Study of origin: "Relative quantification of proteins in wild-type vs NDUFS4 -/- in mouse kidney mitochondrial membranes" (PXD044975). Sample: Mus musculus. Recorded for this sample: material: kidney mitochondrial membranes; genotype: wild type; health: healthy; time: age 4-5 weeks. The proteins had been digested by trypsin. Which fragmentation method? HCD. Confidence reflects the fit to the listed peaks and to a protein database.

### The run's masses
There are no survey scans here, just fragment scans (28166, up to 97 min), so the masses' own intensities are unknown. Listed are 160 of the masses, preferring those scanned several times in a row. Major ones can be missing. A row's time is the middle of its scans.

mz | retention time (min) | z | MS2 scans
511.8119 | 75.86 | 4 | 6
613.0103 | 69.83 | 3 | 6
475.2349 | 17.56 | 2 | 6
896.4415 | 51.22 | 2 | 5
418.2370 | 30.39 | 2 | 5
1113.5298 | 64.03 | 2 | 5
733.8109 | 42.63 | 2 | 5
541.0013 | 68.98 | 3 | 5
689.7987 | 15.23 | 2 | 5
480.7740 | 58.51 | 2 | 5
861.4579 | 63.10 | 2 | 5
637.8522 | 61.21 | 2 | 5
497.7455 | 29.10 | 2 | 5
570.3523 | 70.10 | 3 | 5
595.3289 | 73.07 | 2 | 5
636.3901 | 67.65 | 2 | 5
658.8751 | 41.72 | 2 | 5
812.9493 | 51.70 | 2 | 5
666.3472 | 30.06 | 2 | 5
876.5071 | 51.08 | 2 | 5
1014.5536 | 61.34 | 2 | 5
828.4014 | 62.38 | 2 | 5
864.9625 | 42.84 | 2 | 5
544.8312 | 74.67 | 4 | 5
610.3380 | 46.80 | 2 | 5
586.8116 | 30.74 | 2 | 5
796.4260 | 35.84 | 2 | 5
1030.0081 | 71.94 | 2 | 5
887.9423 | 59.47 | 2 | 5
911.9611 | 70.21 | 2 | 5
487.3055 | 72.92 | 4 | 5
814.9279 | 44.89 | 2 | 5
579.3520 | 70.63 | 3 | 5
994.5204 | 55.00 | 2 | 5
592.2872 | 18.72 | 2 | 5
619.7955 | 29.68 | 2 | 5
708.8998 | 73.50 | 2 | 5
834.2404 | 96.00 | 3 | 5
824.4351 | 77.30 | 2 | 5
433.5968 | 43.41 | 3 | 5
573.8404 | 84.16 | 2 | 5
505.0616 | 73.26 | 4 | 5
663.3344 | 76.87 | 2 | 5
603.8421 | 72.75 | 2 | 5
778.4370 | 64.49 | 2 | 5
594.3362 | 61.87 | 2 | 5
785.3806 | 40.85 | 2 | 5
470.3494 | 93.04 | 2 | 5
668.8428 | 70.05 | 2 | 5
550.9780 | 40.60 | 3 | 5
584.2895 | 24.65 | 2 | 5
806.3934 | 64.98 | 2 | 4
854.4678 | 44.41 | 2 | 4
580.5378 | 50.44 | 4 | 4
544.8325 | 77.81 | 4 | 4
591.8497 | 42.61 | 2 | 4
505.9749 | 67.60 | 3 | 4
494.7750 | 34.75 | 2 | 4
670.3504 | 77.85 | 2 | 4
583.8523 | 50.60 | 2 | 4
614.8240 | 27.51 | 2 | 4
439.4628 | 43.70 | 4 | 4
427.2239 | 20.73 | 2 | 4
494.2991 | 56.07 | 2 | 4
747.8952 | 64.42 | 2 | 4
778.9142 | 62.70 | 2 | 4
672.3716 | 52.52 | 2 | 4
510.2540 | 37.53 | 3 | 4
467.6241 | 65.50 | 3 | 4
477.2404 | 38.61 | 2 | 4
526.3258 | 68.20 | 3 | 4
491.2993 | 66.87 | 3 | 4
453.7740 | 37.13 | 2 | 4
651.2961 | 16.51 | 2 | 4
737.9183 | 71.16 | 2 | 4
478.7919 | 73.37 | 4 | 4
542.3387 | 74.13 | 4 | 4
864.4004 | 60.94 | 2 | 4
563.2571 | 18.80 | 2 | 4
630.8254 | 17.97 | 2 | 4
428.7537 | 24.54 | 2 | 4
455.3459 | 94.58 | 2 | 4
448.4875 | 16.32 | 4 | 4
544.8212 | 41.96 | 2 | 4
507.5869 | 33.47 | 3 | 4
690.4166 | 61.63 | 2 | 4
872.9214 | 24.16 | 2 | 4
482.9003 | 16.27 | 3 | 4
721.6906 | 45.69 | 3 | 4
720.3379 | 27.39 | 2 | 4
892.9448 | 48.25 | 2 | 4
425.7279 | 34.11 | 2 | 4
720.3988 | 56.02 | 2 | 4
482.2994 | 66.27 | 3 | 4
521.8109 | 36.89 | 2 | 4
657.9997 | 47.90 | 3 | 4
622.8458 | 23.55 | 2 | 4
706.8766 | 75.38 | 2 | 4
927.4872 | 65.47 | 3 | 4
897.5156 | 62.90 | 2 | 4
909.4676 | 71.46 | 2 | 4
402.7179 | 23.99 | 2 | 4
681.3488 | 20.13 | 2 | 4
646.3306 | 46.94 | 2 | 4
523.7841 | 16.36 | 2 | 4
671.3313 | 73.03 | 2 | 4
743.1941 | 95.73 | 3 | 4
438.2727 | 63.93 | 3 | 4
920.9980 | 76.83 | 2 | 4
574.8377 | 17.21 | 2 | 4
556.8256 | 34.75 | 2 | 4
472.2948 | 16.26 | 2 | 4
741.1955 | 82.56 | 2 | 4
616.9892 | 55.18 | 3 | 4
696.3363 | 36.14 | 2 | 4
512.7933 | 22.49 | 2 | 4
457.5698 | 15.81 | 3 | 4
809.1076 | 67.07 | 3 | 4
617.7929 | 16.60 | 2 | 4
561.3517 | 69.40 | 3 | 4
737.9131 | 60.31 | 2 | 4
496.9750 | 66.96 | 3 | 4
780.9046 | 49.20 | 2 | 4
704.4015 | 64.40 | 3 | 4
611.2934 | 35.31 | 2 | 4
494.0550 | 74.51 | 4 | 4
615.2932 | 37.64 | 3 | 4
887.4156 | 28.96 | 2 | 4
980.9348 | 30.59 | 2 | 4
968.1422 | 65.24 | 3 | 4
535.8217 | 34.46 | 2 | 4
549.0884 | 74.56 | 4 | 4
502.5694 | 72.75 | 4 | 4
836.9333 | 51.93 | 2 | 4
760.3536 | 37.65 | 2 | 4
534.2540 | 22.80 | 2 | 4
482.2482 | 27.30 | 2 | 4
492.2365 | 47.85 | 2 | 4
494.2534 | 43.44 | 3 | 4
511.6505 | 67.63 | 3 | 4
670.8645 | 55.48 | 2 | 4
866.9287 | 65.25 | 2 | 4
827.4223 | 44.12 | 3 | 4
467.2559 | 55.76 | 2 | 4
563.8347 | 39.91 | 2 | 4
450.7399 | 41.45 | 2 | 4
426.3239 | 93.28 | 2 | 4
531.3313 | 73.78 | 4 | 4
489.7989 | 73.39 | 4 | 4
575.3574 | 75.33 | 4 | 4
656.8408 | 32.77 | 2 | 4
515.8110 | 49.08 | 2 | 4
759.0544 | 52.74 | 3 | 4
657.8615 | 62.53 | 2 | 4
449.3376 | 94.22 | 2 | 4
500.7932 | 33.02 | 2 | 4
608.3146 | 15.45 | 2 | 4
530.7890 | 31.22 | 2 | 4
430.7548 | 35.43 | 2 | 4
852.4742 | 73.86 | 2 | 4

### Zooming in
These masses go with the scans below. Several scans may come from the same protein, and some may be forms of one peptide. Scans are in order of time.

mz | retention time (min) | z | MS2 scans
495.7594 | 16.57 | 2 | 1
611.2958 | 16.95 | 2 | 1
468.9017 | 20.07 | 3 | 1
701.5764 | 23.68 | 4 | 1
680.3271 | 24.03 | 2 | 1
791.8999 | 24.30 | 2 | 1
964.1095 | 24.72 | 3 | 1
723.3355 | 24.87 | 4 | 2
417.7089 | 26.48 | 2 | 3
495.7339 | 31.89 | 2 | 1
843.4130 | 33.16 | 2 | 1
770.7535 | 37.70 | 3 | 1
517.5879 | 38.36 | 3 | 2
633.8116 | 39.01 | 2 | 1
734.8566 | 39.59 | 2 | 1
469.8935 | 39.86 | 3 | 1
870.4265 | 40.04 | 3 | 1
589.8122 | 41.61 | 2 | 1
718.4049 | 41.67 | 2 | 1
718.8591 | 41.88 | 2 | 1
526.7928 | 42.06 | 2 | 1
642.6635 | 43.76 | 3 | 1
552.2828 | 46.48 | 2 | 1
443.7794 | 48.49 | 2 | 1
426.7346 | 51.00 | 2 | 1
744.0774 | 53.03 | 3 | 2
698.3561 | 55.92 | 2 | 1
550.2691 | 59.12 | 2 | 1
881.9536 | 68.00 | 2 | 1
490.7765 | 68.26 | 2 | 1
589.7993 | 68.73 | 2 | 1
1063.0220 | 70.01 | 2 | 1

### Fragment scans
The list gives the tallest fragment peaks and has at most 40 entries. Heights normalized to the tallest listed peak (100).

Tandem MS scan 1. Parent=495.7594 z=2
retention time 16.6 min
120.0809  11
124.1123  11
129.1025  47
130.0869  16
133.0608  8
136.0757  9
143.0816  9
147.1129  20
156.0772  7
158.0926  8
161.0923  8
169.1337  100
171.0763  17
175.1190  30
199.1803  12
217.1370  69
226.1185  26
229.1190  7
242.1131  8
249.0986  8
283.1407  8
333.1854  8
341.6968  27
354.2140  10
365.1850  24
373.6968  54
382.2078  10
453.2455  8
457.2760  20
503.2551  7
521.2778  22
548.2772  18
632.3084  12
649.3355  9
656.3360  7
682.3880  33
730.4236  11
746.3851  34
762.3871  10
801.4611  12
Candidate peptides:
1. IMPQGVAM[Oxidation]K (very strong)
From: Na(+)/H(+) exchange regulatory cofactor NHE-RF3 (Pdzk1, Q9JIL4)
Fragment matches:
  217.1370 a2
  373.6968 y7 2+
  129.1025 y1-H2O
  746.3851 y7
  682.3880 y7-CH4SO
  341.6968 y7-CH4SO 2+
  365.1850 y3
  521.2778 y5
  147.1129 y1
  457.2760 y5-CH4SO
  130.0869 y1-NH3
  632.3084 y6-NH3
  382.2078 PQGV internal
  649.3355 y6
  283.1407 PQG internal
  453.2455 PQGVA internal

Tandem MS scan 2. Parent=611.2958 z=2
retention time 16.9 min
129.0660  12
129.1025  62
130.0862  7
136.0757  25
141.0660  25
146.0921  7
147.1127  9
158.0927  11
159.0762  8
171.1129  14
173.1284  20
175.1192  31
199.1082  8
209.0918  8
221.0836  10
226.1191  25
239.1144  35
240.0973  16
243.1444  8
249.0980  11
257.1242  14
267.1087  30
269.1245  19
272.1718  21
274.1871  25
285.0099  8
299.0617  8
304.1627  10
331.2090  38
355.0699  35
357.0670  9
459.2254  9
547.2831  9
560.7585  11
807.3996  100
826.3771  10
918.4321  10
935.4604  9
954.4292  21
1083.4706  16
Candidate peptides:
1. GTQQPYTDGVR (very strong)
From: Junction plakoglobin (Jup, Q02257)
Fragment matches:
  807.3996 y7
  331.2090 y3
  175.1192 y1
  141.0660 b2-H2O
  274.1871 y2
  226.1191 QP internal
  136.0757 Imm-Y
  269.1245 b3-H2O
  257.1242 QQ internal
  158.0927 y1-NH3
  918.4321 y8-NH3
  935.4604 y8
  547.2831 y5
  459.2254 y8-H2O 2+
  159.0762 b2

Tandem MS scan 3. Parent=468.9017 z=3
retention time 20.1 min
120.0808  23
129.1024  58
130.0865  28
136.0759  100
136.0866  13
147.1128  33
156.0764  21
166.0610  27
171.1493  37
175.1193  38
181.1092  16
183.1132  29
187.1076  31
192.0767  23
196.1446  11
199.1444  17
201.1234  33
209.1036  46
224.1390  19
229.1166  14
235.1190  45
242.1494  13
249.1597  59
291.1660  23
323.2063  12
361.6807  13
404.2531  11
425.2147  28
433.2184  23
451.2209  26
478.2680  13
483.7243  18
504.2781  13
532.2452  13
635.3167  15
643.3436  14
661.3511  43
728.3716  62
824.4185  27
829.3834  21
Candidate peptides:
1. EVIPHHTEWEK (strong)
From: Long-chain specific acyl-CoA dehydrogenase, mitochondrial (Acadl, P51174)
Fragment matches:
  129.1024 y1-H2O
  147.1128 y1
  201.1234 a2
  130.0865 y1-NH3
  829.3834 y6
  483.7243 y7 2+
  229.1166 b2
  532.2452 y8 2+

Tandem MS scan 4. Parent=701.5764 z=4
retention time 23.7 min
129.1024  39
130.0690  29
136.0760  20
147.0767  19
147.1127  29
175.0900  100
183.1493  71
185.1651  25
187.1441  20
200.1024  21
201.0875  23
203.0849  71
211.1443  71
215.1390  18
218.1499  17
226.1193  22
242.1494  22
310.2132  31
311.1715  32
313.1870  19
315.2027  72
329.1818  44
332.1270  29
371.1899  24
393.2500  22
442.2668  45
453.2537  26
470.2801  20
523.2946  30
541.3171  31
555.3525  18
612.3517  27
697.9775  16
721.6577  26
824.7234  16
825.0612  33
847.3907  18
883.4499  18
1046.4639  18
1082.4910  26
Candidate peptides:
1. MAEPLVAGPDEKGETSAESEHDAHPAK (strong)
From: Na(+)/H(+) exchange regulatory cofactor NHE-RF3 (Pdzk1, Q9JIL4)
Fragment matches:
  175.0900 a2
  315.2027 y3
  203.0849 b2
  129.1024 y1-H2O
  825.0612 y24 3+ 13C
  310.2132 PLV internal
  523.2946 y5
  147.1127 y1
  332.1270 b3
  721.6577 y21 3+
  226.1193 AGP internal
  1046.4639 y20 2+
  847.3907 y16 2+
  218.1499 y2
  697.9775 y20 3+
  824.7234 y24 3+

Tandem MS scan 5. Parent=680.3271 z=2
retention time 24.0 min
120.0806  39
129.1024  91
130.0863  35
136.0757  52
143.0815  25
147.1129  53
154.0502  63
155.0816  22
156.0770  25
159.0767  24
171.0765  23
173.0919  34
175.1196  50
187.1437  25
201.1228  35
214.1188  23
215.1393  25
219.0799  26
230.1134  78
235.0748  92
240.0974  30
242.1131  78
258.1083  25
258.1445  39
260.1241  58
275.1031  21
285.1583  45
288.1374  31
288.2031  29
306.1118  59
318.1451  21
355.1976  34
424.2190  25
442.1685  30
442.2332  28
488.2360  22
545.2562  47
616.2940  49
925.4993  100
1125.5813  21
Candidate peptides:
1. SM[Oxidation]AEPLVAGPDEK (very strong)
From: Na(+)/H(+) exchange regulatory cofactor NHE-RF3 (Pdzk1, Q9JIL4)
Fragment matches:
  925.4993 y9
  235.0748 b2
  129.1024 y1-H2O
  242.1131 b3-CH4SO
  306.1118 b3
  147.1129 y1
  616.2940 y6
  545.2562 y5
  258.1445 y2-H2O
  130.0863 y1-NH3
  171.0765 b2-CH4SO
  488.2360 y4
  1125.5813 y11

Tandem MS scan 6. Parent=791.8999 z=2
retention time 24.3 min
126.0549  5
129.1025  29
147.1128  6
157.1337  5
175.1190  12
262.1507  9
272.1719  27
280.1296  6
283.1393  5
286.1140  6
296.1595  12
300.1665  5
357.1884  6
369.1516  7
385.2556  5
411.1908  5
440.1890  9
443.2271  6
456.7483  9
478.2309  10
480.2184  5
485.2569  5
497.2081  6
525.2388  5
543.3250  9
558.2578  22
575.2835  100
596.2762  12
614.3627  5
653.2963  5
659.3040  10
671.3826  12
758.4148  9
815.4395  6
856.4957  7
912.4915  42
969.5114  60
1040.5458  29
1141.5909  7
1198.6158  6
Candidate peptides:
1. GVGGGGGTAGPGSGAGTLPR (very strong)
From: Mitochondrial import receptor subunit TOM70 (Tomm70, Q9CZW5)
Fragment matches:
  969.5114 y11
  912.4915 y10
  1040.5458 y12
  129.1025 a2
  272.1719 y2
  596.2762 b9-H2O
  175.1190 y1
  671.3826 y7
  543.3250 y5
  456.7483 y10 2+
  758.4148 y8
  1141.5909 y13
  815.4395 y9
  1198.6158 y14
  653.2963 b10-H2O
  385.2556 y3
  485.2569 y11 2+
  283.1393 AGPG internal
  525.2388 b8-H2O
  614.3627 y6

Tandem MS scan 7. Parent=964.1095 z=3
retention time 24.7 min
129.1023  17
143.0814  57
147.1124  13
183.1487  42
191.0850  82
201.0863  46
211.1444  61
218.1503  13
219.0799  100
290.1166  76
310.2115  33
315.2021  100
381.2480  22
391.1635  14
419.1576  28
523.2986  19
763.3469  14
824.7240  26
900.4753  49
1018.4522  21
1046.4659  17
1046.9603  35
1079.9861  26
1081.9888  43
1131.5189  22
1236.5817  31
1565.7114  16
Compared with scan 4, this peptide measures about 87.03 Da heavier. Shared peaks include that scan's y1, y2, y3, y5 and y20 2+. Shifted by that mass: that scan's b2 to 290.1166 (b3 here), b3 to 419.1576 (b4 here).
Candidate peptides:
1. SMAEPLVAGPDEKGETSAESEHDAHPAK (strong)
From: Na(+)/H(+) exchange regulatory cofactor NHE-RF3 (Pdzk1, Q9JIL4)
Fragment matches:
  315.2021 y3
  219.0799 b2
  191.0850 a2
  290.1166 b3
  211.1444 PL internal
  201.0863 AE internal
  1081.9888 y21 2+
  183.1487 PL-CO internal
  1046.9603 y20 2+ 13C
  310.2115 PLV internal
  1236.5817 y24 2+
  419.1576 b4
  1131.5189 y22 2+
  381.2480 PLVA internal
  523.2986 y5
  1046.4659 y20 2+
  129.1023 y1-H2O
  391.1635 a4
  147.1124 y1
  218.1503 y2

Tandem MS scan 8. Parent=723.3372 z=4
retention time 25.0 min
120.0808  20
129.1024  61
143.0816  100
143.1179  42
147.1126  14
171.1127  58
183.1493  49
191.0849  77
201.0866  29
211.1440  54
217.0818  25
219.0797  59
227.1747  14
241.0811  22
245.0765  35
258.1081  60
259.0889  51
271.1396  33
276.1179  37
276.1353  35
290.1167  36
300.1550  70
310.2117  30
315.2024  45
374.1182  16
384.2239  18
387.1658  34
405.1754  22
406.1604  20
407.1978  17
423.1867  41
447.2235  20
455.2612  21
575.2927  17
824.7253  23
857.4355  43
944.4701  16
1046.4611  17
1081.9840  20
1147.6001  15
Same neutral mass as scan 7, at another charge and at about the same time. Shared peaks include that scan's b2, b3, y1, y3, y20 2+ and y21 2+.
Candidate peptides:
1. SMAEPLVAGPDEKGETSAESEHDAHPAK (strong)
From: Na(+)/H(+) exchange regulatory cofactor NHE-RF3 (Pdzk1, Q9JIL4)
Fragment matches:
  191.0849 a2
  129.1024 y1-H2O
  219.0797 b2
  315.2024 y3
  290.1167 b3
  310.2117 PLV internal
  824.7253 y24 3+
  1081.9840 y21 2+
  1046.4611 y20 2+
  147.1126 y1

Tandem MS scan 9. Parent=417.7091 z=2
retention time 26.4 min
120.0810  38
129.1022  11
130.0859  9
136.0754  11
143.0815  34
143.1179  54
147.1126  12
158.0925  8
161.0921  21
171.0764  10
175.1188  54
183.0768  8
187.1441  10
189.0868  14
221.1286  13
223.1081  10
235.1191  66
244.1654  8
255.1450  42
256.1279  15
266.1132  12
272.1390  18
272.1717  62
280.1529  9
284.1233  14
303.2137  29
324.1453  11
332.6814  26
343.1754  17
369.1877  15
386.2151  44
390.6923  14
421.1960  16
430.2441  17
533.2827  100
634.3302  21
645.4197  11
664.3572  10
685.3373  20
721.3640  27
Candidate peptides:
1. [Acetyl]-ASTFNPR (very strong)
From: Na(+)/H(+) exchange regulatory cofactor NHE-RF3 (Pdzk1, Q9JIL4)
Fragment matches:
  533.2827 y4
  272.1717 y2
  175.1188 y1
  386.2151 y3
  255.1450 y2-NH3
  120.0810 Imm-F
  721.3640 y6
  634.3302 y5
  161.0921 ST-CO internal
  369.1877 y3-NH3
  284.1233 b3-H2O
  189.0868 ST internal
  171.0764 ST-H2O internal
  183.0768 b2-H2O
  158.0925 y1-NH3

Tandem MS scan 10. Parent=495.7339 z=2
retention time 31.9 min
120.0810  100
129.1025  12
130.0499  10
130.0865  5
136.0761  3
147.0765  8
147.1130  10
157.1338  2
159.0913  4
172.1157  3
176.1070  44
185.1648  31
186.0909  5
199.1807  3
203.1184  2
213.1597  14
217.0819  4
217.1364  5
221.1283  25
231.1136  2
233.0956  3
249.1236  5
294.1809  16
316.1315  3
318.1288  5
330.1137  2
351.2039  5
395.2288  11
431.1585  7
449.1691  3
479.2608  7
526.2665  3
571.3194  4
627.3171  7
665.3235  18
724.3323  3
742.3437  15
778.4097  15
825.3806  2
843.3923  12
Candidate peptides:
1. FTDTMTFK (very strong)
From: UDP-glucuronosyltransferase 1A7 (Ugt1a7, Q6ZQM8)
Fragment matches:
  120.0810 Imm-F
  221.1283 a2
  294.1809 y2
  742.3437 y6
  129.1025 y1-H2O
  843.3923 y7
  395.2288 y3
  147.1130 y1
  627.3171 y5
  249.1236 b2
  130.0865 y1-NH3
  318.1288 TDT internal
  217.0819 TD internal
  526.2665 y4
  449.1691 TDTM internal
  724.3323 y6-H2O
  233.0956 TM internal
  825.3806 y7-H2O
  231.1136 b2-H2O

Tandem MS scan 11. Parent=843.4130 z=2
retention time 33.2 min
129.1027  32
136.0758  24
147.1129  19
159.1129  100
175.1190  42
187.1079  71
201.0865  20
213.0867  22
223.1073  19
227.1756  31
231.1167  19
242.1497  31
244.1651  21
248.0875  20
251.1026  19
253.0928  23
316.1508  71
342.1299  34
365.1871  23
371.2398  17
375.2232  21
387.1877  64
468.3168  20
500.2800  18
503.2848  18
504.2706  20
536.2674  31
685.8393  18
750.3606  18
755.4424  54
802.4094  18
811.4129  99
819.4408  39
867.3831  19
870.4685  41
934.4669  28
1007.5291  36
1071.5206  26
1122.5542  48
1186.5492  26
Candidate peptides:
1. SVEALDHDGVVEM[Oxidation]IR (very strong)
From: Na(+)/H(+) exchange regulatory cofactor NHE-RF3 (Pdzk1, Q9JIL4)
Fragment matches:
  159.1129 a2
  811.4129 prec-CH4SO 2+
  187.1079 b2
  316.1508 b3
  387.1877 b4
  755.4424 y7-CH4SO
  1122.5542 b11
  175.1190 y1
  870.4685 y8-CH4SO
  819.4408 y7
  1007.5291 y9-CH4SO
  536.2674 y9 2+
  934.4669 y8
  1186.5492 y10
  1071.5206 y9
  253.0928 DH internal
  201.0865 EA internal
  504.2706 y9-CH4SO 2+
  867.3831 b8
  750.3606 y13 2+
  500.2800 y4-CH4SO
  802.4094 y7-NH3
  685.8393 y12 2+
  371.2398 y3-CH4SO

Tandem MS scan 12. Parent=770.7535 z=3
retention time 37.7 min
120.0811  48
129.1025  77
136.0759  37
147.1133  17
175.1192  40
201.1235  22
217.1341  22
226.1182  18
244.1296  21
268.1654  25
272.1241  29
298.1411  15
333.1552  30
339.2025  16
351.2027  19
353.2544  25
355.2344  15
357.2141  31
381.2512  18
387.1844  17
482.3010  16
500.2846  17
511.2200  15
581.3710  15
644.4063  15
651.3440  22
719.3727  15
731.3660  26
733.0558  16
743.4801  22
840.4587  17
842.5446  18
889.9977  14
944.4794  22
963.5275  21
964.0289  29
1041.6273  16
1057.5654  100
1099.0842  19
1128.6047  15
Candidate peptides:
1. IN[Deamidated]GVFVDKEEHAQVVELVRK (strong)
From: Na(+)/H(+) exchange regulatory cofactor NHE-RF3 (Pdzk1, Q9JIL4)
Fragment matches:
  129.1025 y1-H2O
  120.0811 Imm-F
  272.1241 N[Deamidated]GV internal
  964.0289 y16 2+ 13C
  201.1235 a2
  743.4801 y6
  963.5275 y16 2+
  1099.0842 y19 2+
  842.5446 y7
  840.4587 y14 2+
  147.1133 y1
  733.0558 y19 3+
  644.4063 y5
  889.9977 y15 2+

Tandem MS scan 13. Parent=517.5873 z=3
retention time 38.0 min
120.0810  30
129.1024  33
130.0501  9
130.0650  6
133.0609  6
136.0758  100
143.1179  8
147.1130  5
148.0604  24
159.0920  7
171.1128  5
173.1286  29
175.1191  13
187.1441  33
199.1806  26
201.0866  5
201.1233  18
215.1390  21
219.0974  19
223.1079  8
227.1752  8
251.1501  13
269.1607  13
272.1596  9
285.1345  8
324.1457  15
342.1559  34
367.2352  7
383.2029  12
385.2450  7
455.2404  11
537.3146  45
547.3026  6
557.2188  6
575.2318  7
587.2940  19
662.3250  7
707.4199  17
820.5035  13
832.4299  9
Candidate peptides:
1. LLKEDDSYGFHLN (weak)
From: Na(+)/H(+) exchange regulatory cofactor NHE-RF3 (Pdzk1, Q9JIL4), if the peptide is right
Fragment matches:
  136.0758 Imm-Y
  342.1559 GFH internal
  120.0810 Imm-F
  199.1806 a2
  587.2940 y5
  383.2029 y3
  455.2404 GFHL internal
  227.1752 b2
  133.0609 y1

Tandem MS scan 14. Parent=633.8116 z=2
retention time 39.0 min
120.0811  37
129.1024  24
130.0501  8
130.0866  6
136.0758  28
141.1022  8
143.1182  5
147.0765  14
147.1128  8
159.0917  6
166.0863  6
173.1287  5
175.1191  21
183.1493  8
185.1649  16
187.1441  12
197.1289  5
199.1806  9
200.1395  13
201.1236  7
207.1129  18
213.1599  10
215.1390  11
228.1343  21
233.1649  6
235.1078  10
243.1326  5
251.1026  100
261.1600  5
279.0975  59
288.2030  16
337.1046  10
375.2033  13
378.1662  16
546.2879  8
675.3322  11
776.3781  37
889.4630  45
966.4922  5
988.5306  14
Candidate peptides:
1. DYVLTEEELR (very strong)
From: Enoyl-[acyl-carrier-protein] reductase, mitochondrial (Mecr, Q9DCS3)
Fragment matches:
  251.1026 a2
  279.0975 b2
  889.4630 y7
  776.3781 y6
  136.0758 Imm-Y
  175.1191 y1
  185.1649 VL-CO internal
  378.1662 b3
  288.2030 y2
  988.5306 y8
  187.1441 LT-CO internal
  675.3322 y5
  215.1390 LT internal
  213.1599 VL internal
  546.2879 y4
  243.1326 EL internal
  197.1289 LT-H2O internal

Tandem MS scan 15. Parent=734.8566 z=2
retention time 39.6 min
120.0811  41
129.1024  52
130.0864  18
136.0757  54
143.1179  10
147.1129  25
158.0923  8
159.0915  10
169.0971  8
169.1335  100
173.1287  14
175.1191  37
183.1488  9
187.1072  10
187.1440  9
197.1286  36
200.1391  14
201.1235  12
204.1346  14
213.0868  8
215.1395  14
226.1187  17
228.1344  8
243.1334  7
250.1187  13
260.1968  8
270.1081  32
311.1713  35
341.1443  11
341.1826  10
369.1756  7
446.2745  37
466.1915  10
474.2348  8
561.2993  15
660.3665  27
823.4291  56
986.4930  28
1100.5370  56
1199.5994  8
Candidate peptides:
1. GDPVNYYVDTAVR (very strong)
From: Small ribosomal subunit protein uS3 (Rps3, P62908)
Fragment matches:
  169.1335 PV-CO internal
  823.4291 y7
  1100.5370 y9
  136.0757 Imm-Y
  446.2745 y4
  175.1191 y1
  197.1286 PV internal
  311.1713 PVN internal
  270.1081 b3
  986.4930 y8
  660.3665 y6
  561.2993 y5
  341.1826 a4
  466.1915 b5-NH3
  158.0923 y1-NH3
  1199.5994 y10
  213.0868 DP internal
  474.2348 PVNY internal
  369.1756 b4

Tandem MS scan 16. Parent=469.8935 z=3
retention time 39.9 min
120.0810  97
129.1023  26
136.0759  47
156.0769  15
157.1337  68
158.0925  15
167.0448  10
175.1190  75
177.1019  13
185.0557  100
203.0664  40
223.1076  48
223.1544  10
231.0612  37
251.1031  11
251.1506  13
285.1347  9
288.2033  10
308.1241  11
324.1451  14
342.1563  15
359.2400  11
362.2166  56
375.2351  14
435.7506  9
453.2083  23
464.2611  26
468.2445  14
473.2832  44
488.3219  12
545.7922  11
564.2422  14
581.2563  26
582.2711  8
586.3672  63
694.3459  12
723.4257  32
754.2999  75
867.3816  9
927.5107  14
Candidate peptides:
1. DDSYGFHLNAIR (very strong)
From: Na(+)/H(+) exchange regulatory cofactor NHE-RF3 (Pdzk1, Q9JIL4)
Fragment matches:
  120.0810 Imm-F
  175.1190 y1
  586.3672 y5
  362.2166 y6 2+
  223.1076 SY-CO internal
  136.0759 Imm-Y
  473.2832 y4
  203.0664 a2
  231.0612 b2
  723.4257 y6
  464.2611 y8 2+
  158.0925 y1-NH3
  342.1563 GFH internal
  927.5107 y8
  251.1506 HL internal
  359.2400 y3
  308.1241 SYG internal
  545.7922 y9 2+
  251.1031 SY internal
  223.1544 HL-CO internal
  288.2033 y2
  435.7506 y7 2+
  285.1347 FH internal

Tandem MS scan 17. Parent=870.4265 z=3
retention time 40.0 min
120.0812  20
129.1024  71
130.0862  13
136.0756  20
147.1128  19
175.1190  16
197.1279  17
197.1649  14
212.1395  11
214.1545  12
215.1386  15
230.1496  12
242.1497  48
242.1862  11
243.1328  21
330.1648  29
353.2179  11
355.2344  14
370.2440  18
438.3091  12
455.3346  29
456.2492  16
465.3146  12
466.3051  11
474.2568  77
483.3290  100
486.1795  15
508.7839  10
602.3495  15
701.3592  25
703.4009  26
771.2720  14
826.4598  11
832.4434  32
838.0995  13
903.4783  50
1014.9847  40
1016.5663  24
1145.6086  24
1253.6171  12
Candidate peptides:
1. KLQIPGDTDSS[Phospho]EIELAETKPTEK (weak)
2. KLQIPGDTDS[Phospho]SEIELAETKPTEK (very weak)
3. KLQIPGDT[Phospho]DSSEIELAETKPTEK (very weak)
From: Solute carrier organic anion transporter family member 1A6 (Slco1a6, Q99J94)
Fragment matches (best match):
  483.3290 b4
  474.2568 y4
  129.1024 y1-H2O
  903.4783 y8
  242.1497 LQ internal
  1014.9847 y19-H3PO4 2+
  832.4434 y7
  455.3346 a4
  703.4009 y6
  1016.5663 y9
  1145.6086 y10
  243.1328 EI internal
  147.1128 y1
  370.2440 b3
  456.2492 y4-H2O
  602.3495 y5
  215.1386 EI-CO internal
  486.1795 PGDTD internal
  355.2344 LQI internal
  130.0862 y1-NH3
  214.1545 LQ-CO internal
  465.3146 b4-H2O
  1253.6171 b12-H3PO4
  230.1496 TK internal
  466.3051 b4-NH3
  353.2179 b3-NH3
  212.1395 TK-H2O internal
  242.1862 b2
  508.7839 y9 2+

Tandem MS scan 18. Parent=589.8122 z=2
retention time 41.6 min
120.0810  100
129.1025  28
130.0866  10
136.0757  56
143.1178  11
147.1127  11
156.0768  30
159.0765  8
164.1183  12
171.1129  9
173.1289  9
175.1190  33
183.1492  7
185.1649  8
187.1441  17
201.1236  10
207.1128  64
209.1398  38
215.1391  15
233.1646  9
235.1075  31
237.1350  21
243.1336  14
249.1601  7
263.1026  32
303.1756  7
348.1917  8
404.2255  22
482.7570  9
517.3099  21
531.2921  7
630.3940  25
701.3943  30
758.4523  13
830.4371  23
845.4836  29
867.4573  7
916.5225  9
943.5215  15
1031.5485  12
Candidate peptides:
1. FN[Deamidated]ASQLITQR (very strong)
From: Prohibitin-2 (Phb2, O35129)
Fragment matches:
  120.0810 Imm-F
  175.1190 y1
  263.1026 b2
  235.1075 a2
  845.4836 y7
  630.3940 y5
  404.2255 y3
  517.3099 y4
  187.1441 IT-CO internal
  215.1391 IT internal
  758.4523 y6
  1031.5485 y9
  916.5225 y8
  159.0765 AS internal
  303.1756 y2

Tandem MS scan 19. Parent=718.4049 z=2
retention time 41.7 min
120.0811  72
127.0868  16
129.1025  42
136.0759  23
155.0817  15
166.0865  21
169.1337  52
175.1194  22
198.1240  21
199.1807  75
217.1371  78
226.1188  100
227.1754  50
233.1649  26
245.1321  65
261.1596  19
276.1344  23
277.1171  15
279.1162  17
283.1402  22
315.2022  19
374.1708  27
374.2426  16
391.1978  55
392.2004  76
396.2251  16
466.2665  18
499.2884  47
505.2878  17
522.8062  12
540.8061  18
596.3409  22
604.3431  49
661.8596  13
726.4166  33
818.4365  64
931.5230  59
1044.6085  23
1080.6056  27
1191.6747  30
Candidate peptides:
1. IMFLLVDKETAR (very strong)
From: Na(+)/H(+) exchange regulatory cofactor NHE-RF3 (Pdzk1, Q9JIL4)
Fragment matches:
  217.1371 a2
  392.2004 b3
  199.1807 LL-CO internal
  120.0811 Imm-F
  245.1321 b2
  818.4365 y7
  931.5230 y8
  227.1754 LL internal
  604.3431 y5
  1191.6747 y10
  233.1649 FL-CO internal
  1044.6085 y9
  596.3409 y10 2+
  175.1194 y1
  261.1596 FL internal
  466.2665 y8 2+
  505.2878 b4
  279.1162 MF internal
  374.2426 FLL internal
  661.8596 y11 2+
  522.8062 y9 2+

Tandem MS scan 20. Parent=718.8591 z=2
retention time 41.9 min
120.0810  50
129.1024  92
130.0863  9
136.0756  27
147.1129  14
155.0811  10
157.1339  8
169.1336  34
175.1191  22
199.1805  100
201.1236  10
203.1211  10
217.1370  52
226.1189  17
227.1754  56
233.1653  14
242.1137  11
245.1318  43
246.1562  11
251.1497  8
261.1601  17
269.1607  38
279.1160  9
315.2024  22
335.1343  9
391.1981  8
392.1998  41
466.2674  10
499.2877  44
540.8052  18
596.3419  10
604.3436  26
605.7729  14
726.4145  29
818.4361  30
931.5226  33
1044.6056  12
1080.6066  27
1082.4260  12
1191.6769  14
Candidate peptides:
1. LLKEDDSYGFHL (weak)
From: Na(+)/H(+) exchange regulatory cofactor NHE-RF3 (Pdzk1, Q9JIL4), if the peptide is right
Fragment matches:
  199.1805 a2
  227.1754 b2
  120.0810 Imm-F
  392.1998 b7-H2O 2+
  269.1607 y2
  136.0756 Imm-Y
  605.7729 y10 2+
  1082.4260 y9
  251.1497 y2-H2O

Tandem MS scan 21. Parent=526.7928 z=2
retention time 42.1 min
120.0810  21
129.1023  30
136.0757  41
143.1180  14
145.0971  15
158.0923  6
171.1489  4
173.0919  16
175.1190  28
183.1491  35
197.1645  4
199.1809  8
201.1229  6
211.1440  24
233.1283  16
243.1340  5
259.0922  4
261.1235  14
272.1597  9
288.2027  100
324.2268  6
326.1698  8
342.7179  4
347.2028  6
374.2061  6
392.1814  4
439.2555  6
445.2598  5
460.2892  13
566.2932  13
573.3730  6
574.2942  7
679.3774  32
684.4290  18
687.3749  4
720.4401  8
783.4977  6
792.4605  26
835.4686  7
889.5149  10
Candidate peptides:
1. YPIIYDIR (very strong)
From: Prohibitin-2 (Phb2, O35129)
Fragment matches:
  288.2027 y2
  136.0757 Imm-Y
  183.1491 PI-CO internal
  679.3774 y5
  175.1190 y1
  792.4605 y6
  211.1440 PI internal
  233.1283 a2
  261.1235 b2
  566.2932 y4
  889.5149 y7
  324.2268 PII internal
  158.0923 y1-NH3
  374.2061 b3
  445.2598 y7 2+
  392.1814 IYD internal

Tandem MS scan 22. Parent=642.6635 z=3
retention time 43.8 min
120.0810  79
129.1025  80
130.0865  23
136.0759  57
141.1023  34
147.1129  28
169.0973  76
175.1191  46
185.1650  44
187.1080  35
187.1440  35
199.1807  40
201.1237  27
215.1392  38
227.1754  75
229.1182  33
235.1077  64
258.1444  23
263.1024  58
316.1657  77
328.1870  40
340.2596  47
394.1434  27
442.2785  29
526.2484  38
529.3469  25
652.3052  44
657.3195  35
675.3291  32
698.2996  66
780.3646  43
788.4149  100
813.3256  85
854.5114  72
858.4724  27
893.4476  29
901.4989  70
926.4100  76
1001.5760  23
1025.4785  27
Candidate peptides:
1. KSGN[Deamidated]SVTLLVLDGDSYEK (moderate)
From: Na(+)/H(+) exchange regulatory cofactor NHE-RF3 (Pdzk1, Q9JIL4), if the peptide is right
Fragment matches:
  788.4149 b8
  813.3256 y7
  129.1025 y1-H2O
  926.4100 y8
  901.4989 b9
  698.2996 y6
  136.0759 Imm-Y
  328.1870 VLD internal
  526.2484 y4
  657.3195 b7-H2O
  675.3291 b7
  147.1129 y1
  1025.4785 y9
  130.0865 y1-NH3
  258.1444 y2-H2O

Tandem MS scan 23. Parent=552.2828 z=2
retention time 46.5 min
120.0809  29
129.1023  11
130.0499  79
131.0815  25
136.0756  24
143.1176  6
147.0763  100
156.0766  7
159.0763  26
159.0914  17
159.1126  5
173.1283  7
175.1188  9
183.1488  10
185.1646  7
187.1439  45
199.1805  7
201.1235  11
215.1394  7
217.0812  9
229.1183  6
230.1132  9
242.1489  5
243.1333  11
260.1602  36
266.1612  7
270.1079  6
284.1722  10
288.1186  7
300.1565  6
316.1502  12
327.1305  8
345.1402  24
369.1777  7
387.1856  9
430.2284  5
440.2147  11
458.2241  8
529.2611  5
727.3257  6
Candidate peptides:
1. SAADIASEVLQ (very strong)
From: UDP-glucuronosyltransferase 1A7 (Ugt1a7, Q6ZQM8)
Fragment matches:
  147.0763 y1
  130.0499 y1-NH3
  260.1602 y2
  159.0763 b2
  131.0815 a2
  345.1402 b4
  316.1502 SEV internal
  201.1235 DI-CO internal
  243.1333 y2-NH3
  440.2147 b5-H2O
  217.0812 SE internal
  230.1132 b3
  387.1856 DIAS internal
  458.2241 b5
  327.1305 b4-H2O
  288.1186 ASE internal
  229.1183 DI internal
  300.1565 ADI internal
  727.3257 b8-H2O
  270.1079 ASE-H2O internal
  529.2611 b6
  242.1489 y2-H2O
  430.2284 a5

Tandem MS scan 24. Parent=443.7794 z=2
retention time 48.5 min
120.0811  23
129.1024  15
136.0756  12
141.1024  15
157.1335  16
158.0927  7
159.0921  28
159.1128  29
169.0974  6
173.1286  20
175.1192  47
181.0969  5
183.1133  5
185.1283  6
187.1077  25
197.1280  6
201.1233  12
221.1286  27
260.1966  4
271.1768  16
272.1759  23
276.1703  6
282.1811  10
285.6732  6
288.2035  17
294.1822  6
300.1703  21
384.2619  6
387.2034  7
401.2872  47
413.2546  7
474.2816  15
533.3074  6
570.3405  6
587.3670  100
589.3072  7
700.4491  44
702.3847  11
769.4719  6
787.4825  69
Candidate peptides:
1. VSIWLLR (very strong)
From: UDP-glucuronosyltransferase 1A7 (Ugt1a7, Q6ZQM8) (or a close relative)
Fragment matches:
  587.3670 y4
  787.4825 y6
  401.2872 y3
  175.1192 y1
  700.4491 y5
  159.1128 a2
  159.0921 Imm-W
  187.1077 b2
  272.1759 IW-CO internal
  300.1703 IW internal
  173.1286 SI-CO internal
  288.2035 y2
  271.1768 y2-NH3
  201.1233 SI internal
  282.1811 b3-H2O
  158.0927 y1-NH3
  413.2546 IWL internal
  387.2034 SIW internal
  384.2619 y3-NH3
  769.4719 y6-H2O
  285.6732 y4-NH3 2+
  169.0974 b2-H2O
  570.3405 y4-NH3
  183.1133 SI-H2O internal

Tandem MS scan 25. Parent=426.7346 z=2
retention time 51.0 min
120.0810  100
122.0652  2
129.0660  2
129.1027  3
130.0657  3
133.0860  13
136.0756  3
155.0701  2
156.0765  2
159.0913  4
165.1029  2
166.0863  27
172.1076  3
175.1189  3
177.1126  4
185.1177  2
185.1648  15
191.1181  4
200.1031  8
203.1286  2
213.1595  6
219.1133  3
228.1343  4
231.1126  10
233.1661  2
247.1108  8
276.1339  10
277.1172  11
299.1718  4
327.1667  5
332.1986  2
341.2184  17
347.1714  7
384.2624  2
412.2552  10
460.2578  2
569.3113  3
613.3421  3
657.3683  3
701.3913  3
Candidate peptides:
1. LVQAFQF (strong)
From: Peroxiredoxin-1 (Prdx1, P35700)
Fragment matches:
  120.0810 Imm-F
  166.0863 y1
  341.2184 b3
  185.1648 a2
  277.1172 y2-NH3
  412.2552 b4
  276.1339 y2-H2O
  200.1031 QA internal
  347.1714 QAF internal
  213.1595 b2
  228.1343 VQ internal
  191.1181 AF-CO internal
  299.1718 VQA internal
  172.1076 QA-CO internal
  219.1133 AF internal
  384.2624 a4

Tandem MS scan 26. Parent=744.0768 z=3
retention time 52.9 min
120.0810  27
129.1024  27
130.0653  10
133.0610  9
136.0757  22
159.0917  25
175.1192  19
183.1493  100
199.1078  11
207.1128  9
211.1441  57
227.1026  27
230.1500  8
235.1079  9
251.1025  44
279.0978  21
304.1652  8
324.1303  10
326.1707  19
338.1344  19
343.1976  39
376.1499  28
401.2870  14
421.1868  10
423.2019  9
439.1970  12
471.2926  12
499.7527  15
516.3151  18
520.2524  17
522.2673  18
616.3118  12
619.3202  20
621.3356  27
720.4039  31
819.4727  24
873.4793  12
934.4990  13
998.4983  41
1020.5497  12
Candidate peptides:
1. GHEVVVVVPEVSWQLTKPLN (strong)
From: UDP-glucuronosyltransferase 1A7 (Ugt1a7, Q6ZQM8)
Fragment matches:
  343.1976 y3
  720.4039 b7
  621.3356 b6
  159.0917 Imm-W
  819.4727 b8
  326.1707 y3-NH3
  522.2673 b5
  471.2926 y4
  324.1303 b3
  423.2019 b4
  133.0610 y1

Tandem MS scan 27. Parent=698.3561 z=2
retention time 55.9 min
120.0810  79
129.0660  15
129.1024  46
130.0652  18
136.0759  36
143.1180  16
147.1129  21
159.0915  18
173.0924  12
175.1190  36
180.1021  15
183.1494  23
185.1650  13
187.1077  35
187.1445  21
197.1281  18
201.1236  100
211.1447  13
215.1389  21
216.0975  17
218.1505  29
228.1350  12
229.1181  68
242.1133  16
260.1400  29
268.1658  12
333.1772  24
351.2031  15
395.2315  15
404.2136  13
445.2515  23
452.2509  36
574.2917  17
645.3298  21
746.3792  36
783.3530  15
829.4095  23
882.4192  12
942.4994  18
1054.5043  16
Candidate peptides:
1. DLLTAVESYAN[Deamidated]AK (very strong)
From: Kynurenine 3-monooxygenase (Kmo, Q91WN4)
Fragment matches:
  201.1236 a2
  229.1181 b2
  129.1024 y1-H2O
  136.0759 Imm-Y
  218.1505 y2
  333.1772 y3
  147.1129 y1
  1054.5043 y10
  783.3530 y7
  404.2136 y4
  882.4192 y8

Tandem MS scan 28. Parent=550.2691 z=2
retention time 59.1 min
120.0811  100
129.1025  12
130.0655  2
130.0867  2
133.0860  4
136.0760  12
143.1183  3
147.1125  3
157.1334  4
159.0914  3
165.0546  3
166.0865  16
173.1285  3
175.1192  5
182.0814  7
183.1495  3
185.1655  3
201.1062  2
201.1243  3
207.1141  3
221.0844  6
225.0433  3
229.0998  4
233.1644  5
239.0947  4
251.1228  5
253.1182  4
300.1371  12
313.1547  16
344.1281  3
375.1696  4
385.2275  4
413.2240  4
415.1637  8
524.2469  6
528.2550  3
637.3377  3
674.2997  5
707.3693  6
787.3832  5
Candidate peptides:
1. MKDPMAIFF (very strong)
From: Acyl-coenzyme A synthetase ACSM1, mitochondrial (Acsm1, Q91VA0)
Fragment matches:
  120.0811 Imm-F
  166.0865 y1
  313.1547 y2
  300.1371 PMA internal
  415.1637 DPMA internal
  674.2997 b6
  787.3832 b7
  413.2240 PMAI internal
  375.1696 b3
  229.0998 PM internal
  344.1281 DPM internal
  201.1062 PM-CO internal

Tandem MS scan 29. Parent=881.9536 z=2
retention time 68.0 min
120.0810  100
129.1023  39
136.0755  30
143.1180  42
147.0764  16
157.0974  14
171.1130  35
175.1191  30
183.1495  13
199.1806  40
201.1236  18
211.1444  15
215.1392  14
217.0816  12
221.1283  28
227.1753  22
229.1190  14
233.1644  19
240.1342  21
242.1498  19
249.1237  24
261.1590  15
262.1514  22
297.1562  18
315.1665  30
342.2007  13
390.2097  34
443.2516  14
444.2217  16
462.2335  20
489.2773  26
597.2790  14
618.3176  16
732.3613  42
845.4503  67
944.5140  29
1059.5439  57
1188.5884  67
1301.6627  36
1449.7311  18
Candidate peptides:
1. GGVTFLEDVLNEVQSR (very strong)
From: Probable arginine--tRNA ligase, mitochondrial (Rars2, Q3U186)
Fragment matches:
  120.0810 Imm-F
  845.4503 y7
  1188.5884 y10
  1059.5439 y9
  732.3613 y6
  129.1023 GV-CO internal
  1301.6627 y11
  390.2097 y3
  175.1191 y1
  315.1665 b4
  944.5140 y8
  221.1283 TF-CO internal
  489.2773 y4
  249.1237 TF internal
  262.1514 y2
  462.2335 b5
  233.1644 FL-CO internal
  297.1562 b4-H2O
  201.1236 VT internal
  618.3176 y5
  444.2217 b5-H2O
  261.1590 FL internal
  229.1190 EV internal
  157.0974 GV internal

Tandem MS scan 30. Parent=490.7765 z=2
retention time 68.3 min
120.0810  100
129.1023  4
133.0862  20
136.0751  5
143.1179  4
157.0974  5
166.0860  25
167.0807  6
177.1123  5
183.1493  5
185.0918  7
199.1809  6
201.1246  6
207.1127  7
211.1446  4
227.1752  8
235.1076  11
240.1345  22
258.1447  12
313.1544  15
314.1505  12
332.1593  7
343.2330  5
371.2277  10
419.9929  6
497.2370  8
Candidate peptides:
1. GSIILPSFF (very strong)
From: Solute carrier organic anion transporter family member 1A6 (Slco1a6, Q99J94)
Fragment matches:
  120.0810 Imm-F
  166.0860 y1
  240.1345 b3-H2O
  313.1544 y2
  314.1505 PSF-H2O internal
  258.1447 b3
  235.1076 SF internal
  371.2277 b4
  497.2370 y4
  227.1752 II internal
  207.1127 SF-CO internal
  185.0918 PS internal
  332.1593 PSF internal
  199.1809 II-CO internal
  201.1246 SI internal
  167.0807 PS-H2O internal
  183.1493 LP-CO internal
  157.0974 PS-CO internal
  343.2330 a4
  211.1446 LP internal

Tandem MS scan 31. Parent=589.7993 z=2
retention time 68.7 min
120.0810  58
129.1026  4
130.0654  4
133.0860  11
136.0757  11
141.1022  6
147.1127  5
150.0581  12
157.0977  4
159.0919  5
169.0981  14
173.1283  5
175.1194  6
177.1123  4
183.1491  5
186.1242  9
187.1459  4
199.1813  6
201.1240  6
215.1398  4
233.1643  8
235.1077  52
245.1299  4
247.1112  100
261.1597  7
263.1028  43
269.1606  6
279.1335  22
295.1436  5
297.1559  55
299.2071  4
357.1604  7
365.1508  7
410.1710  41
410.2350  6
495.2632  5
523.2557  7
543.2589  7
Candidate peptides:
1. DFFLLPAQPM (very strong)
From: Kynurenine 3-monooxygenase (Kmo, Q91WN4)
Fragment matches:
  247.1112 y2
  120.0810 Imm-F
  297.1559 PAQ internal
  235.1077 a2
  263.1028 b2
  410.1710 b3
  169.0981 PA internal
  150.0581 y1
  233.1643 FL-CO internal
  357.1604 y3-H2O
  543.2589 y5
  261.1597 FL internal
  523.2557 b4
  141.1022 PA-CO internal
  295.1436 FF internal
  495.2632 a4

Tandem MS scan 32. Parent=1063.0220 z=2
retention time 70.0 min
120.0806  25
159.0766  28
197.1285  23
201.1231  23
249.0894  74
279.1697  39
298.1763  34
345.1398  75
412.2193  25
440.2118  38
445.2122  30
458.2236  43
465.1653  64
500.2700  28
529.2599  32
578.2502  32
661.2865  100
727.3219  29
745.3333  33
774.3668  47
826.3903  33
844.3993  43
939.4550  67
Against scan 23, this peptide measures about 1021.48 Da heavier. Shared peaks include scan 23's b2, b4, b5 and b6.
Candidate peptides:
1. SAADIASEVLQTPVTM[Oxidation]TDLF (strong)
From: UDP-glucuronosyltransferase 1A7 (Ugt1a7, Q6ZQM8)
Fragment matches:
  661.2865 PVTM[Oxidation]TD internal
  345.1398 b4
  249.0894 TM[Oxidation] internal
  939.4550 y8
  465.1653 TM[Oxidation]TD internal
  458.2236 b5
  844.3993 b9
  279.1697 y2
  440.2118 b5-H2O
  298.1763 TPV internal
  745.3333 b8
  826.3903 b9-H2O
  529.2599 b6
  445.2122 PVTM[Oxidation] internal
  727.3219 b8-H2O
  159.0766 b2
  120.0806 Imm-F
  201.1231 VT internal
  197.1285 PV internal

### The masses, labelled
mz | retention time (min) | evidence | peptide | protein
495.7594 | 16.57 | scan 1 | IMPQGVAM[Oxidation]K | Pdzk1
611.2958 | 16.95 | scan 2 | GTQQPYTDGVR | Jup
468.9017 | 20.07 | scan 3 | EVIPHHTEWEK | Acadl
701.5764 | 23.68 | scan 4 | MAEPLVAGPDEKGETSAESEHDAHPAK | Pdzk1
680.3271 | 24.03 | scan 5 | SM[Oxidation]AEPLVAGPDEK | Pdzk1
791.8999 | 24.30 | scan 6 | GVGGGGGTAGPGSGAGTLPR | Tomm70
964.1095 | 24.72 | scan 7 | SMAEPLVAGPDEKGETSAESEHDAHPAK | Pdzk1
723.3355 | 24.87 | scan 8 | SMAEPLVAGPDEKGETSAESEHDAHPAK | Pdzk1
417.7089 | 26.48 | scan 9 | [Acetyl]-ASTFNPR | Pdzk1
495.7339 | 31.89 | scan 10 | FTDTMTFK | Ugt1a7
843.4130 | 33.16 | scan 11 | SVEALDHDGVVEM[Oxidation]IR | Pdzk1
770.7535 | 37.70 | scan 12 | IN[Deamidated]GVFVDKEEHAQVVELVRK | Pdzk1
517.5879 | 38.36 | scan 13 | LLKEDDSYGFHLN (uncertain) | Pdzk1, if the peptide is right
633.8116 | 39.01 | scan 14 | DYVLTEEELR | Mecr
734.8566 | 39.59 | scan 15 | GDPVNYYVDTAVR | Rps3
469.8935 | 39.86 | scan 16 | DDSYGFHLNAIR | Pdzk1
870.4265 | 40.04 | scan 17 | KLQIPGDTDSS[Phospho]EIELAETKPTEK (site uncertain) | Slco1a6
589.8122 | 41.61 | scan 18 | FN[Deamidated]ASQLITQR | Phb2
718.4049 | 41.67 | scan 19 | IMFLLVDKETAR | Pdzk1
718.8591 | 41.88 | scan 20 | LLKEDDSYGFHL (uncertain) | Pdzk1, if the peptide is right
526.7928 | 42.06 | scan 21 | YPIIYDIR | Phb2
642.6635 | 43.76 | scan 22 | KSGN[Deamidated]SVTLLVLDGDSYEK (uncertain) | Pdzk1, if the peptide is right
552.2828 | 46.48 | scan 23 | SAADIASEVLQ | Ugt1a7
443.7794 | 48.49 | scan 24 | VSIWLLR | Ugt1a7 (or a close relative)
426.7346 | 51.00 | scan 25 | LVQAFQF | Prdx1
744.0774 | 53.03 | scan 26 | GHEVVVVVPEVSWQLTKPLN | Ugt1a7
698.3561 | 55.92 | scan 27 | DLLTAVESYAN[Deamidated]AK | Kmo
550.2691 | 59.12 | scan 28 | MKDPMAIFF | Acsm1
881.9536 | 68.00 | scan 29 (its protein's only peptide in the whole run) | GGVTFLEDVLNEVQSR | Rars2 (rests on one peptide)
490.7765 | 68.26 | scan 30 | GSIILPSFF | Slco1a6
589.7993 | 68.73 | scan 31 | DFFLLPAQPM | Kmo
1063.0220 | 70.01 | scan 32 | SAADIASEVLQTPVTM[Oxidation]TDLF | Ugt1a7

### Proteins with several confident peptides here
- Scans 1, 4, 5, 7, 8, 9, 11, 12, 16 and 19: 9 peptides of Na(+)/H(+) exchange regulatory cofactor NHE-RF3 (Pdzk1, Q9JIL4). These scans cover residues 2-8, 58-77, 163-171, 207-218, 295-309, 385-396 and 473-500 of its 519 residues. Scans 13, 20 and 22 may belong here too.
- Scans 10, 23, 24, 26 and 32: 5 peptides of UDP-glucuronosyltransferase 1A7 (Ugt1a7, Q6ZQM8). These scans cover residues 52-71, 198-205, 227-246 and 249-255 of its 531 residues. 1 of the peptides could also come from a close relative.
- Scans 17 and 30: 2 peptides of Solute carrier organic anion transporter family member 1A6 (Slco1a6, Q99J94). These scans cover residues 610-618 and 625-647 of its 670 residues.
- Scans 18 and 21: 2 peptides of Prohibitin-2 (Phb2, O35129). These scans cover residues 77-84 and 148-157 of its 299 residues.
- Scans 27 and 31: 2 peptides of Kynurenine 3-monooxygenase (Kmo, Q91WN4). These scans cover residues 117-129 and 276-285 of its 479 residues.